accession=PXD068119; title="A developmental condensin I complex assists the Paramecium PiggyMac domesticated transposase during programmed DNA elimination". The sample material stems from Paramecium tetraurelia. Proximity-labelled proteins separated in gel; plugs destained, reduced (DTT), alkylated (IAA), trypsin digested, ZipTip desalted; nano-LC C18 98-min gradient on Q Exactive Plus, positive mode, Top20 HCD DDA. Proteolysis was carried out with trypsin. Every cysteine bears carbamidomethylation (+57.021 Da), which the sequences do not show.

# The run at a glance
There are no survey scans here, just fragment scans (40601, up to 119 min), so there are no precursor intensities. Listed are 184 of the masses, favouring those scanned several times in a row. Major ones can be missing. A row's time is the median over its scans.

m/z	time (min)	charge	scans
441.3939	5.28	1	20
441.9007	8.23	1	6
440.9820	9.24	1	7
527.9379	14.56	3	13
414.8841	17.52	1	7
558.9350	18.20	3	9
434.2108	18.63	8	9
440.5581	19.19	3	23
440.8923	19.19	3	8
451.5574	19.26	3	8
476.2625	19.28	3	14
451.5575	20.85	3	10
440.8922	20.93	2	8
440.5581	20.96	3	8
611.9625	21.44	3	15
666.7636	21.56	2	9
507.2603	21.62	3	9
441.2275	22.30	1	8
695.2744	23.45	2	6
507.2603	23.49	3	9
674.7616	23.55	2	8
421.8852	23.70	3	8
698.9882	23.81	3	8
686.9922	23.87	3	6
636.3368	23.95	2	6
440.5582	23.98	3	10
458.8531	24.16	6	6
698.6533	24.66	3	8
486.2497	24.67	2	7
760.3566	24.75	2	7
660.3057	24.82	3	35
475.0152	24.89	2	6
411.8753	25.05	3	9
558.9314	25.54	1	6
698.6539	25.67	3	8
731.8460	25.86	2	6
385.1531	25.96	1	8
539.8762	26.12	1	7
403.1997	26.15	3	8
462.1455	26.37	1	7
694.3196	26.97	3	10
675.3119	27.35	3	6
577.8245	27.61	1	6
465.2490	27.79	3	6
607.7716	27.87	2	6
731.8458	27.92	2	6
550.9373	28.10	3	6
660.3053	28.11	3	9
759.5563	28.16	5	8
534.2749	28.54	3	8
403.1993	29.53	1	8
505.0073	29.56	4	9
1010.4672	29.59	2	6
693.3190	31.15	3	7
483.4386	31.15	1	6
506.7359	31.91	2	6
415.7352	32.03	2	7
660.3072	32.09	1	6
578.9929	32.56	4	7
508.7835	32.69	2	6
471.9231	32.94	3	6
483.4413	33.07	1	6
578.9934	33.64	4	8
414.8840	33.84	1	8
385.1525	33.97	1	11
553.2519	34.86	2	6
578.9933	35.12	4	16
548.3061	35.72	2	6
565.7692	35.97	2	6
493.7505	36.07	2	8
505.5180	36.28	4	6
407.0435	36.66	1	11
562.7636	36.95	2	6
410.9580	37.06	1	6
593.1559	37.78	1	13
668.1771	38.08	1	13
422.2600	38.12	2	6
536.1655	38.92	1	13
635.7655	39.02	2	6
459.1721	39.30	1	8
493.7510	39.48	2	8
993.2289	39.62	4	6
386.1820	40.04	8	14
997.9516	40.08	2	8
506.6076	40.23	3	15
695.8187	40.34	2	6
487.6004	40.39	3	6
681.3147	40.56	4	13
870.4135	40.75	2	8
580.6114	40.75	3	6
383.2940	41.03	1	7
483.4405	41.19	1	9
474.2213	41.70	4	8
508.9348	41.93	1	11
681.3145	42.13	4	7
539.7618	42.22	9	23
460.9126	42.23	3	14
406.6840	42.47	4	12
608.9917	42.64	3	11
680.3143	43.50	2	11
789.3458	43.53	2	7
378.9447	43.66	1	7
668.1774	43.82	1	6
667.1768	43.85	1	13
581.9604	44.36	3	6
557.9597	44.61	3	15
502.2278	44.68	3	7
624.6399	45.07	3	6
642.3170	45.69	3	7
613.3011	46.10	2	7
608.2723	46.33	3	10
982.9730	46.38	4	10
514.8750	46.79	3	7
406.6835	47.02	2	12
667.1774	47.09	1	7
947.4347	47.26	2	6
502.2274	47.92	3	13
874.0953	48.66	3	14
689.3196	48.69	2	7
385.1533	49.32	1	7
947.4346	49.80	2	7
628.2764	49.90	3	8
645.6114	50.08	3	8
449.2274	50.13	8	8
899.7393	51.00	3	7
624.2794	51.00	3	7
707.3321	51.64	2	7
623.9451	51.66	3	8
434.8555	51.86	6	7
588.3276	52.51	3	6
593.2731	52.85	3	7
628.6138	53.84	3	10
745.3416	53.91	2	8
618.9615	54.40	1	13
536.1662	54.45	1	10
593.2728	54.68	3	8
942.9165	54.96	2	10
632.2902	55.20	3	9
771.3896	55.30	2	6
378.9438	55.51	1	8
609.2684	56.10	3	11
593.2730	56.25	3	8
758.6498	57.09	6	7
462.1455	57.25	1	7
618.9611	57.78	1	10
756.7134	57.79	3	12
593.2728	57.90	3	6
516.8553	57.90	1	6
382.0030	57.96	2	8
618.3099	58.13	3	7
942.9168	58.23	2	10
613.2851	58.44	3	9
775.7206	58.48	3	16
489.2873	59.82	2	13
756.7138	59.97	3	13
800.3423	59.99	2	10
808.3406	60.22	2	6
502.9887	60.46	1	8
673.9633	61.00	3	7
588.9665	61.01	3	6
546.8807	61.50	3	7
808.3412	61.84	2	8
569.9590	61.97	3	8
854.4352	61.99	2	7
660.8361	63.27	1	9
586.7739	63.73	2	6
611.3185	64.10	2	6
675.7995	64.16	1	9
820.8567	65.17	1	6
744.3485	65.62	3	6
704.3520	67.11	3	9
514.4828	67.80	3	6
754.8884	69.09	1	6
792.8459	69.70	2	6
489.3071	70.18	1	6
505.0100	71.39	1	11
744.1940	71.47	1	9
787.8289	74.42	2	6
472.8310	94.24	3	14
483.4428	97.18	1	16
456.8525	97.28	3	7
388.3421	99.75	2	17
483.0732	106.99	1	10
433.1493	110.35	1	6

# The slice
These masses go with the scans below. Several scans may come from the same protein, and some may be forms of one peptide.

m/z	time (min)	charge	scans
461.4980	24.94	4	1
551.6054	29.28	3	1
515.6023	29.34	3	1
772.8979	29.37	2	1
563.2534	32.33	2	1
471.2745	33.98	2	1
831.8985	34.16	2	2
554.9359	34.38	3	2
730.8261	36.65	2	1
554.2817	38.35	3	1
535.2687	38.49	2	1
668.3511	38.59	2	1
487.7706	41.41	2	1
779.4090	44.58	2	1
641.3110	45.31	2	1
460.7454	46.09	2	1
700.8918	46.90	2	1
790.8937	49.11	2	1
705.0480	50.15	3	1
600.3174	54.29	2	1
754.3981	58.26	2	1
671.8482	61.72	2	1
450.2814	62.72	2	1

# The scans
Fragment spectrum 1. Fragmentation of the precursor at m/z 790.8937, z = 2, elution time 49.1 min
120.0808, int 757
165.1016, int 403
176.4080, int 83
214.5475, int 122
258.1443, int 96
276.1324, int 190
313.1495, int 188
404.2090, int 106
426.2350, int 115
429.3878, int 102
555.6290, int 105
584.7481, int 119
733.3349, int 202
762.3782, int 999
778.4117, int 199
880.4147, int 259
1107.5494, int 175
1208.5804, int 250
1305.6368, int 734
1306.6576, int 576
Candidate: FQPTNIFNSQQEK
Conf.: fairly high
Other possibilities: none found
Source protein: Uncharacterized protein (GSPATT00001434001, A0CWR4)
Peak annotations: 404.2090 y3, 733.3349 y6, 880.4147 y7, 1107.5494 y9, 1208.5804 y10, 276.1324 b2, 1305.6368 b11, 258.1443 y2-H2O, 313.1495 int. PTN, 426.2350 int. PTNI, 120.0808 immonium F

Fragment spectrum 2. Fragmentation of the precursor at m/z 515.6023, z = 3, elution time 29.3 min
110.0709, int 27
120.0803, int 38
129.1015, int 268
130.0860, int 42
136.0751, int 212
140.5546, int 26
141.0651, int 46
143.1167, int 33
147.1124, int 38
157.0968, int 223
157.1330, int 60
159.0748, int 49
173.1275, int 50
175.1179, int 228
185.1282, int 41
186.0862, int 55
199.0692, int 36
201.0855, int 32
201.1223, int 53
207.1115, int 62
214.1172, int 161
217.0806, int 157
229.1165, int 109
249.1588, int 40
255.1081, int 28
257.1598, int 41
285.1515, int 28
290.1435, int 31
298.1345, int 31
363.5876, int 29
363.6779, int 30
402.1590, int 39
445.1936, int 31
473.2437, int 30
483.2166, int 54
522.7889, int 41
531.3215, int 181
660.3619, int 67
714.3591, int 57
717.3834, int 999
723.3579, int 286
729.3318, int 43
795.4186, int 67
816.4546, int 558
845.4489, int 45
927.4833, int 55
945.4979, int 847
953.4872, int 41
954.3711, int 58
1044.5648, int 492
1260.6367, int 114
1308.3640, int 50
Candidate: VGGASEVEVGEIKDR
Conf.: high
Other possibilities: none found
Source protein: Hsp60, putative (IBLD0021, Q3SEA5)
Peak annotations: 175.1179 y1, 290.1435 y2, 531.3215 y4, 660.3619 y5, 717.3834 y6, 816.4546 y7, 945.4979 y8, 473.2437 y8^2, 1044.5648 y9, 522.7889 y9^2, 1260.6367 y11, 723.3579 y14^2, 157.0968 b2, 214.1172 b3, 285.1515 b4, 729.3318 b8, 257.1598 y4-H2O^2, 927.4833 y8-H2O, 714.3591 y14-H2O^2, 483.2166 b6-H2O, 129.1015 a2, 141.0651 int. AS-H2O, 159.0748 int. AS, 186.0862 int. GGA, 199.0692 int. SE-H2O, 201.1223 int. EV-CO, 217.0806 int. SE, 229.1165 int. EV, 445.1936 int. SEVE

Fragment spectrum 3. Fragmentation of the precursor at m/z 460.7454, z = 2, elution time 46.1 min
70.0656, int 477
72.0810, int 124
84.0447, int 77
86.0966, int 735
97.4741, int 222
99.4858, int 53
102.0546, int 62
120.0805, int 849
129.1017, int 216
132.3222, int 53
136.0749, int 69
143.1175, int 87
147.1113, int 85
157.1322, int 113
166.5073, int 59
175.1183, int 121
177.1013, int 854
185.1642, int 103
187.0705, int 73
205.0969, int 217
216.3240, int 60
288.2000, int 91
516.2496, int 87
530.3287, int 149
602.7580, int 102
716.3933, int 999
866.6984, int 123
Candidate: GFGEEILR
Conf.: medium
Other possibilities: none found
Source protein: EB1 C-terminal domain-containing protein (GSPATT00015215001, A0DBA4), if the peptide is right
Peak annotations: 175.1183 y1, 288.2000 y2, 530.3287 y4, 716.3933 y6, 205.0969 b2, 177.1013 a2, 187.0705 int. GE, 84.0447 immonium E-H2O, 86.0966 immonium L/I, 102.0546 immonium E, 120.0805 immonium F

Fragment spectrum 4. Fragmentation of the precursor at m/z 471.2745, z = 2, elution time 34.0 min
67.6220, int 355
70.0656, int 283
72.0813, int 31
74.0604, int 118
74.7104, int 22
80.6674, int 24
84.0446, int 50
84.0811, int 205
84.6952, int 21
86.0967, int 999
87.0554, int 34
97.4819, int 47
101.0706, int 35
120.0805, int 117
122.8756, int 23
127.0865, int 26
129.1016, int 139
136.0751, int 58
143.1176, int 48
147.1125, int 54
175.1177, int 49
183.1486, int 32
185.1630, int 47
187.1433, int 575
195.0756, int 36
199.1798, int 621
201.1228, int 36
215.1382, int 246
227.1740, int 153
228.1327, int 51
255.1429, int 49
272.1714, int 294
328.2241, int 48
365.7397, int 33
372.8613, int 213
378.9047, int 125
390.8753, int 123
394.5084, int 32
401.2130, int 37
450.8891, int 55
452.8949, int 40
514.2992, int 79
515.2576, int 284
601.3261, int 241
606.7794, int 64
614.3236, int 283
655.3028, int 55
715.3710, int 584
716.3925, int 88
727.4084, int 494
Candidate: LLNSIEPR
Conf.: high
Other possibilities: none found
Source protein: Calponin-homology (CH) domain-containing protein (GSPATT00019178001, A0DPM9)
Peak annotations: 175.1177 y1, 272.1714 y2, 401.2130 y3, 514.2992 y4, 601.3261 y5, 715.3710 y6, 227.1740 b2, 255.1429 y2-NH3, 199.1798 a2, 201.1228 int. SI, 228.1327 int. LN, 70.0656 immonium P, 84.0446 immonium E-H2O, 86.0967 immonium L/I, 87.0554 immonium N

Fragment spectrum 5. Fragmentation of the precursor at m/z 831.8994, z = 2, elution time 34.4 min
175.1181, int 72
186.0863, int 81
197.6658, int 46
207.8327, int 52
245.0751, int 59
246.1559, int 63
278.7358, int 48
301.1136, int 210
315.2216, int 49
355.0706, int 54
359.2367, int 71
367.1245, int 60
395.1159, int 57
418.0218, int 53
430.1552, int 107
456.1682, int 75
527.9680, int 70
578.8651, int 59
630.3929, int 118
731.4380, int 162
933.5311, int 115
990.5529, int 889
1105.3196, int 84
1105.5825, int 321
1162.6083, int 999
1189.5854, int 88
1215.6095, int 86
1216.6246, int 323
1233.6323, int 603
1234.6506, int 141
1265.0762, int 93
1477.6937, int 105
Candidate: ANDEAGDGTTTATVLAR
Conf.: high
Other possibilities: none found
Source protein: Hsp60, putative (IBLD0021, Q3SEA5)
Peak annotations: 175.1181 y1, 246.1559 y2, 359.2367 y3, 630.3929 y6, 731.4380 y7, 933.5311 y9, 990.5529 y10, 1105.5825 y11, 1162.6083 y12, 1233.6323 y13, 1477.6937 y15, 186.0863 b2, 301.1136 b3, 430.1552 b4, 1215.6095 y13-H2O, 1216.6246 y13-NH3, 245.0751 int. DE

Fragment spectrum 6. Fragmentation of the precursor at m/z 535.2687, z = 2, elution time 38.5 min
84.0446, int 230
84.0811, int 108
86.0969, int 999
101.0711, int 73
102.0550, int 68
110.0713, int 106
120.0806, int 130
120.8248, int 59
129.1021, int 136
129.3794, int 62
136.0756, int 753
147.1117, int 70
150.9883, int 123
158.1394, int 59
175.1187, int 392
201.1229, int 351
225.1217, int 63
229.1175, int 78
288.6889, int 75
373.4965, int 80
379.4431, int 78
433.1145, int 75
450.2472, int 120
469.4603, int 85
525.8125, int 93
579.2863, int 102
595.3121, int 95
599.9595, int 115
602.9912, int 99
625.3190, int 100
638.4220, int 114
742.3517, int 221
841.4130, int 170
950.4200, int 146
Candidate: EVVYEQFR
Conf.: fairly high
Other possibilities: none found
Source protein: Protein kinase domain-containing protein (GSPATT00032136001, A0BTN7)
Peak annotations: 175.1187 y1, 450.2472 y3, 579.2863 y4, 742.3517 y5, 841.4130 y6, 229.1175 b2, 102.0550 a1, 201.1229 a2, 84.0446 immonium E-H2O, 101.0711 immonium Q, 120.0806 immonium F, 136.0756 immonium Y

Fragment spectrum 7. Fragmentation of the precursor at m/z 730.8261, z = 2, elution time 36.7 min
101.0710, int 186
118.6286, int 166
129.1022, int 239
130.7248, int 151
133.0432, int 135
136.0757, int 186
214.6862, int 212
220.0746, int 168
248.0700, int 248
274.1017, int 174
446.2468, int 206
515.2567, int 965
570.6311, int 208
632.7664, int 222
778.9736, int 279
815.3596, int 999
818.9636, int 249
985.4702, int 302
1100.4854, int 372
Candidate: CSLDGLGQDPENR
Conf.: fairly high
Other possibilities: none found
Source protein: Calponin-homology (CH) domain-containing protein (GSPATT00019178001, A0DPM9)
Peak annotations: 515.2567 y4, 815.3596 y7, 985.4702 y9, 1100.4854 y10, 248.0700 b2, 133.0432 a1, 220.0746 a2, 101.0710 immonium Q

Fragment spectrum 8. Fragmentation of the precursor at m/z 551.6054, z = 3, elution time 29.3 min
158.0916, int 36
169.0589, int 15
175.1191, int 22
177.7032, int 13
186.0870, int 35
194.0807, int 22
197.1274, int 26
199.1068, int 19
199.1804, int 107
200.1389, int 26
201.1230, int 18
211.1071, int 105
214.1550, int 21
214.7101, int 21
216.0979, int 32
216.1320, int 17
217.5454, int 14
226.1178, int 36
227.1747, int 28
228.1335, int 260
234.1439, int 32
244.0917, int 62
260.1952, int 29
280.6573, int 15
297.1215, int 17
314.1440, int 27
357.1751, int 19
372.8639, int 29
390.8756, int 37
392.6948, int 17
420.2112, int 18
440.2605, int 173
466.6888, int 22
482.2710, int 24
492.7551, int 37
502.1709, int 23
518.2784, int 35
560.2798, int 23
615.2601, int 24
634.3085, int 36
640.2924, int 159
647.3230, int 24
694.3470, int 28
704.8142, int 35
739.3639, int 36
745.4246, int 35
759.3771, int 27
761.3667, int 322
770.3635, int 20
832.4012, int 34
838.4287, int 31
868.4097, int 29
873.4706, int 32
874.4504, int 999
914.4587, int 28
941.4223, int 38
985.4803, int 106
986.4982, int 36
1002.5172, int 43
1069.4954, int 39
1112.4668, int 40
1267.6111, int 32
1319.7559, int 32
Candidate: LLEGKDEEVGYDASK
Conf.: high
Other possibilities: none found
Source protein: a variant or close relative of Hsp60, putative (IBLD0021, Q3SEA5)
Peak annotations: 234.1439 y2, 420.2112 y4, 640.2924 y6, 739.3639 y7, 868.4097 y8, 1112.4668 y10, 770.3635 y14^2, 227.1747 b2, 914.4587 b8, 216.1320 y2-H2O, 704.8142 y13-H2O^2, 761.3667 y14-H2O^2, 199.1804 a2

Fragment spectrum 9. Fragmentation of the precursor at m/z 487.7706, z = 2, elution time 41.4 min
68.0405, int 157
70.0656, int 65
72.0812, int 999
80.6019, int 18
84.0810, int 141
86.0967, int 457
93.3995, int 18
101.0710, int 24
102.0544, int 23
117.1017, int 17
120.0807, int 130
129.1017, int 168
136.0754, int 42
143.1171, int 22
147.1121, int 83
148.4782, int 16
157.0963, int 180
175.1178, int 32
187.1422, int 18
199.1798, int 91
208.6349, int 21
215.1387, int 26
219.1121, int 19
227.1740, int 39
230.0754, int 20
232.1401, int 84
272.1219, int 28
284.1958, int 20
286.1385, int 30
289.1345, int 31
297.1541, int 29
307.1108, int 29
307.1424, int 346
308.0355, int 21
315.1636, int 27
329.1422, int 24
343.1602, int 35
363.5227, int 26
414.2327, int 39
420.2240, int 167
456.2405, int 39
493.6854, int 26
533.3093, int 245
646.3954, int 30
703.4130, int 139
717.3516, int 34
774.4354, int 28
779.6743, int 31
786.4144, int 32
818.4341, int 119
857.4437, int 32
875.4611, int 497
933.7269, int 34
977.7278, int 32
Candidate: VGDGILLCK
Conf.: high
Other possibilities: none found
Source protein: Calponin-homology (CH) domain-containing protein (GSPATT00019178001, A0DPM9)
Peak annotations: 147.1121 y1, 307.1424 y2, 420.2240 y3, 533.3093 y4, 646.3954 y5, 703.4130 y6, 818.4341 y7, 875.4611 y8, 157.0963 b2, 272.1219 b3, 329.1422 b4, 857.4437 y8-H2O, 129.1017 a2, 199.1798 int. IL-CO, 227.1740 int. IL, 230.0754 int. GDG, 284.1958 int. GIL, 286.1385 int. DGI, 343.1602 int. GDGI, 72.0812 immonium V, 84.0810 immonium K-NH3, 86.0967 immonium L/I

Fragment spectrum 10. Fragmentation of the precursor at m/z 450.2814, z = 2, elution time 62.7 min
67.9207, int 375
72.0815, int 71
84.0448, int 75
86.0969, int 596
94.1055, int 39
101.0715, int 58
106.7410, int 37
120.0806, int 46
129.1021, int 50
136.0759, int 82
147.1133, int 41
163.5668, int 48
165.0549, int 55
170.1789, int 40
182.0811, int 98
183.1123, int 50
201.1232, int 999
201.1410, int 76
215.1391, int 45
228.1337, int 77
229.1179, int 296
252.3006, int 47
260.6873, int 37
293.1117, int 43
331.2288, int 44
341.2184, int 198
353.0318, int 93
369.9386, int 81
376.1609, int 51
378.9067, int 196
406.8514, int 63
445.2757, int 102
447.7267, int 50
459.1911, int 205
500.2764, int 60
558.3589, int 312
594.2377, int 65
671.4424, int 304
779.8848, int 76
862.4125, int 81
Candidate: DLLINLAK
Conf.: fairly high
Other possibilities: none found
Source protein: Importin N-terminal domain-containing protein (GSPATT00013368001, A0D4D5)
Peak annotations: 147.1133 y1, 331.2288 y3, 445.2757 y4, 558.3589 y5, 671.4424 y6, 229.1179 b2, 129.1021 y1-H2O, 201.1232 a2, 228.1337 int. IN, 341.2184 int. LIN, 86.0969 immonium L/I

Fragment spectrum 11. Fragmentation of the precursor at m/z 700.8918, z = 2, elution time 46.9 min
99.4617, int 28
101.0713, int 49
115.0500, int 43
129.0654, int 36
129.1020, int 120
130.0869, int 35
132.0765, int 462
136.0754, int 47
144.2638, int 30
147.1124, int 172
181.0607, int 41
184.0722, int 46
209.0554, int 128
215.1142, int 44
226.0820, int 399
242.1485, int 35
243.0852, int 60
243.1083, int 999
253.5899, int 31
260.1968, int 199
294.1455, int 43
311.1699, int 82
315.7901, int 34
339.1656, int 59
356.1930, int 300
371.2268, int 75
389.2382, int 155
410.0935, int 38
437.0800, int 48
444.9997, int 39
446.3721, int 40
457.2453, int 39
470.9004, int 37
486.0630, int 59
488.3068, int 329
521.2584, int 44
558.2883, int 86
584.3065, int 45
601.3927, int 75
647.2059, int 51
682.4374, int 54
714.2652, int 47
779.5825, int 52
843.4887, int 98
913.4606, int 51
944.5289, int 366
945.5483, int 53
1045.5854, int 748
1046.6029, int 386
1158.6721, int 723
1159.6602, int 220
Candidate: NQLTTNQIVELK
Conf.: high
Other possibilities: none found
Source protein: Importin N-terminal domain-containing protein (GSPATT00013368001, A0D4D5)
Peak annotations: 147.1124 y1, 260.1968 y2, 389.2382 y3, 488.3068 y4, 601.3927 y5, 843.4887 y7, 944.5289 y8, 1045.5854 y9, 1158.6721 y10, 243.1083 b2, 356.1930 b3, 457.2453 b4, 558.2883 b5, 913.4606 b8, 129.1020 y1-H2O, 130.0869 y1-NH3, 371.2268 y3-H2O, 226.0820 b2-NH3, 339.1656 b3-NH3, 215.1142 a2, 242.1485 int. QL, 101.0713 immonium Q

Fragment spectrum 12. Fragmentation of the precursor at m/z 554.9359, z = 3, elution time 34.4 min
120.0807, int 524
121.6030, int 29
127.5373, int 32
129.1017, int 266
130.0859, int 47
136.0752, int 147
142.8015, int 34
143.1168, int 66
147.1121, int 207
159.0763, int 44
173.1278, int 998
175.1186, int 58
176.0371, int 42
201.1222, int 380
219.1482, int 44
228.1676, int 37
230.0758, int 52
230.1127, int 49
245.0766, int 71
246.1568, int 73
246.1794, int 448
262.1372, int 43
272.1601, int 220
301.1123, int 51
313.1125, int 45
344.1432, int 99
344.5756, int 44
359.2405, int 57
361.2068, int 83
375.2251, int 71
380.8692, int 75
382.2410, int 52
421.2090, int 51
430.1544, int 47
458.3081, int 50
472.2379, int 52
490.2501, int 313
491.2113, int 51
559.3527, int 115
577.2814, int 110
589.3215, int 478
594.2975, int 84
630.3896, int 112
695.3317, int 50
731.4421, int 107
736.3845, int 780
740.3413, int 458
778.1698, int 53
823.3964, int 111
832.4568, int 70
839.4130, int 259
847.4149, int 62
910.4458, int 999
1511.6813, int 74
Same neutral mass as scan 5, in a different charge state and at about the same time. The peaks in common include that scan's b3, b4, y1, y2, y3, y6 and y7.
Candidate: ANDEAGDGTTTATVLAR
Conf.: fairly high
Other possibilities: none found
Source protein: Hsp60, putative (IBLD0021, Q3SEA5)
Peak annotations: 175.1186 y1, 246.1568 y2, 359.2405 y3, 458.3081 y4, 559.3527 y5, 630.3896 y6, 731.4421 y7, 301.1123 b3, 430.1544 b4
Apparently also in the isolation window: TVAVYSDIDK (2+, m/z 555.79): 147.1121 y1, 201.1222 b2, 262.1372 y2, 272.1601 b3, 375.2251 y3, 490.2501 y4, 577.2814 y5, 740.3413 y6, 839.4130 y7, 910.4458 y8

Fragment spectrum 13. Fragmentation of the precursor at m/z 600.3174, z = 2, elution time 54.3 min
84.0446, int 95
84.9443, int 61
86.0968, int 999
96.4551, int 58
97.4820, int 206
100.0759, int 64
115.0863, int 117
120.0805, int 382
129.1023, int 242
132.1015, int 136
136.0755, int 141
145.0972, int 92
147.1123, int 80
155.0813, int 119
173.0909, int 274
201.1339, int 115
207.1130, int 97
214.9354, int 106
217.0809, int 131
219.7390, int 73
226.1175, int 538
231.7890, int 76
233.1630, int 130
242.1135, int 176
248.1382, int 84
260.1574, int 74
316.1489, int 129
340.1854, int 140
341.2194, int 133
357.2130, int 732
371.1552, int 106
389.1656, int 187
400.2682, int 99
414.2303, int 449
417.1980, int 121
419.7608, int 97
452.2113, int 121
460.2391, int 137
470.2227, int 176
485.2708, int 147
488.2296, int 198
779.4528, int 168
Candidate: ATSEVINAGPQI
Conf.: high
Other possibilities: none found
Source protein: phosphoenolpyruvate carboxykinase (ATP) (GSPATT00015873001, A0DD97)
Peak annotations: 132.1015 y1, 260.1574 y2, 357.2130 y3, 414.2303 y4, 485.2708 y5, 173.0909 b2, 389.1656 b4, 488.2296 b5, 340.1854 y3-NH3, 155.0813 b2-H2O, 242.1135 b3-H2O, 371.1552 b4-H2O, 470.2227 b5-H2O, 145.0972 a2, 460.2391 a5, 217.0809 int. SE, 226.1175 int. PQ, 316.1489 int. SEV, 417.1980 int. TSEV, 84.0446 immonium E-H2O, 86.0968 immonium L/I

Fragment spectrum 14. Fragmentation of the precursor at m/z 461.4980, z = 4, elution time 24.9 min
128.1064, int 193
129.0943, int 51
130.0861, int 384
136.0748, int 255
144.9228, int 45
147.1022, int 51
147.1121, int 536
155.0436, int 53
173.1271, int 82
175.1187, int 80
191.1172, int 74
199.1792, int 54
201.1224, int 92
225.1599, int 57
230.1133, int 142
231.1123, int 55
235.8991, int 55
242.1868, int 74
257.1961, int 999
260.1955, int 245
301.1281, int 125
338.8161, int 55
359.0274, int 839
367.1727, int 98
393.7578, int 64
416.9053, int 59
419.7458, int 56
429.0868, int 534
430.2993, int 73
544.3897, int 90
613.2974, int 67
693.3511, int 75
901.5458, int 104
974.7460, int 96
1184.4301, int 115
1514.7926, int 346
Candidate: VTQHYANQDDKLAVIK
Conf.: fairly high
Other possibilities: none found
Source protein: Chromo domain-containing protein (GSPATT00005241001, A0BPM5)
Peak annotations: 147.1121 y1, 260.1955 y2, 430.2993 y4, 393.7578 y7^2, 1514.7926 y13, 201.1224 b2, 130.0861 y1-NH3, 242.1868 y2-H2O, 173.1271 a2, 367.1727 int. TQH, 136.0748 immonium Y

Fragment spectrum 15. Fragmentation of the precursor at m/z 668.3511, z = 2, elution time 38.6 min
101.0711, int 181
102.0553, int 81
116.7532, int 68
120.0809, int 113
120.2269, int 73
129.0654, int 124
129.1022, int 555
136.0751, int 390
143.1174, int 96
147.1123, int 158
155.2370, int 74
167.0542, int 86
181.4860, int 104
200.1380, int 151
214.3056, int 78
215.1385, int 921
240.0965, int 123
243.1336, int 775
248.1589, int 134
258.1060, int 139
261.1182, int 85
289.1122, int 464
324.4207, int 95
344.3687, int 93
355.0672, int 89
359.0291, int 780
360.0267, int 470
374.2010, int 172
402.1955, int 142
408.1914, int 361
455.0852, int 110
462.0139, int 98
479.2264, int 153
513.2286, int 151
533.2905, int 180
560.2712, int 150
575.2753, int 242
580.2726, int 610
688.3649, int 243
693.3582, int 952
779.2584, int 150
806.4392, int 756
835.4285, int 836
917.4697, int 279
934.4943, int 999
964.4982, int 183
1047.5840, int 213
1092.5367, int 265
Candidate: SSNIQIITACTK
Conf.: high
Other possibilities: none found
Source protein: Importin N-terminal domain-containing protein (GSPATT00013368001, A0D4D5)
Peak annotations: 147.1123 y1, 248.1589 y2, 408.1914 y3, 479.2264 y4, 580.2726 y5, 693.3582 y6, 806.4392 y7, 934.4943 y8, 1047.5840 y9, 289.1122 b3, 402.1955 b4, 129.1022 y1-H2O, 917.4697 y8-NH3, 513.2286 b5-NH3, 261.1182 a3, 374.2010 a4, 101.0711 immonium Q

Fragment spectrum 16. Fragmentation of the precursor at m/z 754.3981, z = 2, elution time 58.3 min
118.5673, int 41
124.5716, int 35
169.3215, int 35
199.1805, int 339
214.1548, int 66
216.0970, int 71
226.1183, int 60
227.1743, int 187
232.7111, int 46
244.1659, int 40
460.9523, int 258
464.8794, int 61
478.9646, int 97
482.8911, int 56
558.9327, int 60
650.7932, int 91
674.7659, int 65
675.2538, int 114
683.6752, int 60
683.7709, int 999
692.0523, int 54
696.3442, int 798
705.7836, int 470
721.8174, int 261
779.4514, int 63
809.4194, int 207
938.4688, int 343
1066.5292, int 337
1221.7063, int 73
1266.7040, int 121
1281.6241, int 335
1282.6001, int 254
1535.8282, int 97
Candidate: LISQQEIPNFYR
Conf.: fairly high
Other possibilities: none found
Source protein: PX domain-containing protein (GSPATT00031564001, A0BS16)
Peak annotations: 696.3442 y5, 809.4194 y6, 938.4688 y7, 1066.5292 y8, 1281.6241 y10, 227.1743 b2, 199.1805 a2, 216.0970 int. SQ

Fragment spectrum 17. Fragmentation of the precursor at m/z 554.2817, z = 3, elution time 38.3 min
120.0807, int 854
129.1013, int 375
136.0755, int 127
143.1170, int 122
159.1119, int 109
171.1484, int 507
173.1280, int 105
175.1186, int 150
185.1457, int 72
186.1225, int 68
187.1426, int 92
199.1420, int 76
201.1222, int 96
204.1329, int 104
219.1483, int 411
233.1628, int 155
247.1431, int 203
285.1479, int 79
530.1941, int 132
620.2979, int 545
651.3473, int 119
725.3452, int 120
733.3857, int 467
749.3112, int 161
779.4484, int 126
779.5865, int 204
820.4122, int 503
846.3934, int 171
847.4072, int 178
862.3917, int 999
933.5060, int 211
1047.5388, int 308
Candidate: VVDYHNISITENTR
Conf.: high
Other possibilities: none found
Source protein: a variant or close relative of phosphoenolpyruvate carboxykinase (ATP) (GSPATT00015873001, A0DD97)
Peak annotations: 175.1186 y1, 620.2979 y5, 733.3857 y6, 820.4122 y7, 933.5060 y8, 1047.5388 y9, 199.1420 b2, 171.1484 a2, 530.1941 int. DYHN, 136.0755 immonium Y

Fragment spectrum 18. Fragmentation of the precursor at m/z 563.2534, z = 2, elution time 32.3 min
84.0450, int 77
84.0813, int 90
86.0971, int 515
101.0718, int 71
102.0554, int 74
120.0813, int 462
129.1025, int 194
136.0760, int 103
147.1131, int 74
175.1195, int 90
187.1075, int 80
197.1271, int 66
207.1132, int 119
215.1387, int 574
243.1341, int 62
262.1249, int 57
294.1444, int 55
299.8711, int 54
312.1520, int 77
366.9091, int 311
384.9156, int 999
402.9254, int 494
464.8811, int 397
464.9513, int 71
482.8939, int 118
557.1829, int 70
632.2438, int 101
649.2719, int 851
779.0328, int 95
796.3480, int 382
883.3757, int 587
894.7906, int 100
Candidate: ELSFGQECR
Conf.: fairly high
Other possibilities: none found
Source protein: Hsp60, putative (IBLD0021, Q3SEA5)
Peak annotations: 175.1195 y1, 649.2719 y5, 796.3480 y6, 883.3757 y7, 243.1341 b2, 632.2438 y5-NH3, 312.1520 b3-H2O, 102.0554 a1, 215.1387 a2, 84.0450 immonium E-H2O, 86.0971 immonium L/I, 101.0718 immonium Q, 120.0813 immonium F

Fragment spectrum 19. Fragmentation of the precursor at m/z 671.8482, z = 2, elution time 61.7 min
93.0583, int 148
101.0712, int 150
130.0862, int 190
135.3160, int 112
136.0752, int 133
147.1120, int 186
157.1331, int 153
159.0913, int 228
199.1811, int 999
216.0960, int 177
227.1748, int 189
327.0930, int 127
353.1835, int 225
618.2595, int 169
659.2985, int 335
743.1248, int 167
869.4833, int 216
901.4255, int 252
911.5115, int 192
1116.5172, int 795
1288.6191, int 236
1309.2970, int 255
Candidate: LLSQEIFDYSK
Conf.: fairly high
Other possibilities: none found
Source protein: Importin N-terminal domain-containing protein (GSPATT00013368001, A0D4D5)
Peak annotations: 147.1120 y1, 659.2985 y5, 901.4255 y7, 1116.5172 y9, 227.1748 b2, 130.0862 y1-NH3, 199.1811 a2, 216.0960 int. SQ, 101.0712 immonium Q, 136.0752 immonium Y

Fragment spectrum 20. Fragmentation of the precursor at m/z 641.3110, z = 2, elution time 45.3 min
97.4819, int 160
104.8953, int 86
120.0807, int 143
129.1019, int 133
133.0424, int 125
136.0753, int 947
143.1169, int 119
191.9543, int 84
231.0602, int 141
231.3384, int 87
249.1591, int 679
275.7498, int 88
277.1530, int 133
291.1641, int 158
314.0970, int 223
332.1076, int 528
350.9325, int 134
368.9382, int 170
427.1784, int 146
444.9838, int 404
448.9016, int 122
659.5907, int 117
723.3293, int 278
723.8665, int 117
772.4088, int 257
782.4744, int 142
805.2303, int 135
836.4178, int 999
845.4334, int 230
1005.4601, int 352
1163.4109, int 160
Candidate: DDTIIM(+15.99)DGIGSK via the M+1 peak
Conf.: medium
Other possibilities: none found
Source protein: Hsp60, putative (IBLD0021, Q3SEA5), if the peptide is right
Peak annotations: 291.1641 y3, 723.3293 y7, 836.4178 y8, 231.0602 b2, 332.1076 b3, 129.1019 y1-H2O, 314.0970 b3-H2O, 427.1784 b4-H2O

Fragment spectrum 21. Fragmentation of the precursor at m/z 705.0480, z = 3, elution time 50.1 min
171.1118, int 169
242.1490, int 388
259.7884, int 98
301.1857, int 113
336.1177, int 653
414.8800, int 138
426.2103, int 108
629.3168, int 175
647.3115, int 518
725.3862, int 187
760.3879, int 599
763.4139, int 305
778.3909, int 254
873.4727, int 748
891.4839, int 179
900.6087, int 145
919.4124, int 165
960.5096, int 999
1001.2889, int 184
Candidate: VAAIQNQIQQQQSTVESLK
Conf.: fairly high
Other possibilities: none found
Source protein: PX domain-containing protein (GSPATT00031564001, A0BS16)
Peak annotations: 763.4139 y7, 891.4839 y8, 171.1118 b2, 242.1490 b3, 725.3862 b7, 873.4727 y8-H2O, 629.3168 y11-H2O^2

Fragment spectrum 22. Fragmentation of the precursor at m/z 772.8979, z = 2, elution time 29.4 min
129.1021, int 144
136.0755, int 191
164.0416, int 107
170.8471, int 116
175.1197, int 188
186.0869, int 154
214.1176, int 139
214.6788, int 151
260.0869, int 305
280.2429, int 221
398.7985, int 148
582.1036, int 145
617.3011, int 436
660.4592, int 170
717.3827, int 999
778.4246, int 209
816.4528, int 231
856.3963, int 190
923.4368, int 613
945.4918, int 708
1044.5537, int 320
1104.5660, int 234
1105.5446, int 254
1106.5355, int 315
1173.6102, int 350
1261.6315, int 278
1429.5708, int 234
Same neutral mass as scan 2, in a different charge state and at about the same time. Recurring here: that scan's b3, y1, y6, y7, y8 and y9.
Candidate: VGGASEVEVGEIKDR
Conf.: high
Other possibilities: none found
Source protein: Hsp60, putative (IBLD0021, Q3SEA5)
Peak annotations: 175.1197 y1, 717.3827 y6, 816.4528 y7, 945.4918 y8, 1044.5537 y9, 1173.6102 y10, 214.1176 b3, 129.1021 a2, 186.0869 int. GGA

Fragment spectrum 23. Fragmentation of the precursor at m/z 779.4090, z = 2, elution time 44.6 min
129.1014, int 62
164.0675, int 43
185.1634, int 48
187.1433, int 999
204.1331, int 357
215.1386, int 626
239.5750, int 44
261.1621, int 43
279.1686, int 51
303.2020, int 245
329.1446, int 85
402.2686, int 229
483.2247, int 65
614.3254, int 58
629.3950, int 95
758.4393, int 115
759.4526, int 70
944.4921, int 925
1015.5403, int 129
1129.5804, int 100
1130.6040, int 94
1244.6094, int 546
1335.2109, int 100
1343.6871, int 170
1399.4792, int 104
Candidate: TIVDNAGEEGAVVVGK
Conf.: high
Other possibilities: none found
Source protein: a variant or close relative of Hsp60, putative (IBLD0021, Q3SEA5)
Peak annotations: 204.1331 y2, 303.2020 y3, 402.2686 y4, 629.3950 y7, 758.4393 y8, 944.4921 y10, 1015.5403 y11, 1129.5804 y12, 1244.6094 y13, 1343.6871 y14, 215.1386 b2, 129.1014 y1-H2O, 187.1433 a2, 329.1446 int. VDN

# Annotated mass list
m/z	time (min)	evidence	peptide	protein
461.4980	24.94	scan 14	VTQHYANQDDKLAVIK	Chromo domain-containing protein (A0BPM5)
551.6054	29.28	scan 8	LLEGKDEEVGYDASK	a variant or close relative of Hsp60, putative (Q3SEA5)
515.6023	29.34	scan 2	VGGASEVEVGEIKDR	Hsp60, putative (Q3SEA5)
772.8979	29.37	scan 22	VGGASEVEVGEIKDR	Hsp60, putative (Q3SEA5)
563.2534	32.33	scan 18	ELSFGQECR	Hsp60, putative (Q3SEA5)
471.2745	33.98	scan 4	LLNSIEPR	Calponin-homology (CH) domain-containing protein (A0DPM9)
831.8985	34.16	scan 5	ANDEAGDGTTTATVLAR	Hsp60, putative (Q3SEA5)
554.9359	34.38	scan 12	ANDEAGDGTTTATVLAR	Hsp60, putative (Q3SEA5)
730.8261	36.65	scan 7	CSLDGLGQDPENR	Calponin-homology (CH) domain-containing protein (A0DPM9)
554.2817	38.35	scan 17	VVDYHNISITENTR	a variant or close relative of phosphoenolpyruvate carboxykinase (ATP) (A0DD97)
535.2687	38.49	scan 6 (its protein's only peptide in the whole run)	EVVYEQFR	Protein kinase domain-containing protein (A0BTN7) (rests on one peptide)
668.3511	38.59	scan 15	SSNIQIITACTK	Importin N-terminal domain-containing protein (A0D4D5)
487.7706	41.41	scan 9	VGDGILLCK	Calponin-homology (CH) domain-containing protein (A0DPM9)
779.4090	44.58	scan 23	TIVDNAGEEGAVVVGK	a variant or close relative of Hsp60, putative (Q3SEA5)
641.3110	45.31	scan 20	DDTIIM(+15.99)DGIGSK via the M+1 peak (uncertain)	Hsp60, putative (Q3SEA5), if the peptide is right
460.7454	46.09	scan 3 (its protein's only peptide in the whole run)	GFGEEILR (uncertain)	EB1 C-terminal domain-containing protein (A0DBA4), if the peptide is right (rests on one peptide)
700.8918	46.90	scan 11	NQLTTNQIVELK	Importin N-terminal domain-containing protein (A0D4D5)
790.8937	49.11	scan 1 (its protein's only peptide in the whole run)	FQPTNIFNSQQEK	Uncharacterized protein (A0CWR4) (rests on one peptide)
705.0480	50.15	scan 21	VAAIQNQIQQQQSTVESLK	PX domain-containing protein (A0BS16)
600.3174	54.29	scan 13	ATSEVINAGPQI	phosphoenolpyruvate carboxykinase (ATP) (A0DD97)
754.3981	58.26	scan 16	LISQQEIPNFYR	PX domain-containing protein (A0BS16)
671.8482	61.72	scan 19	LLSQEIFDYSK	Importin N-terminal domain-containing protein (A0D4D5)
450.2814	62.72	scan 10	DLLINLAK	Importin N-terminal domain-containing protein (A0D4D5)

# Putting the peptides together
- Scans 2, 5, 8, 12, 18, 22 and 23: 5 peptides of Hsp60, putative (IBLD0021, Q3SEA5) or of its close relatives. Scan 20 may belong here too.
- Scans 4, 7 and 9: 3 peptides of Calponin-homology (CH) domain-containing protein (GSPATT00019178001, A0DPM9). These scans cover residues 61-69, 217-229 and 444-451 of its 523 residues.
- Scans 10, 11, 15 and 19: 4 peptides of Importin N-terminal domain-containing protein (GSPATT00013368001, A0D4D5). These scans cover residues 40-51, 176-198 and 487-494 of its 530 residues.
- Scans 13 and 17: 2 peptides of phosphoenolpyruvate carboxykinase (ATP) (GSPATT00015873001, A0DD97) or of its close relatives.
- Scans 16 and 21: 2 peptides of PX domain-containing protein (GSPATT00031564001, A0BS16). These scans cover residues 284-302 and 311-322 of its 357 residues.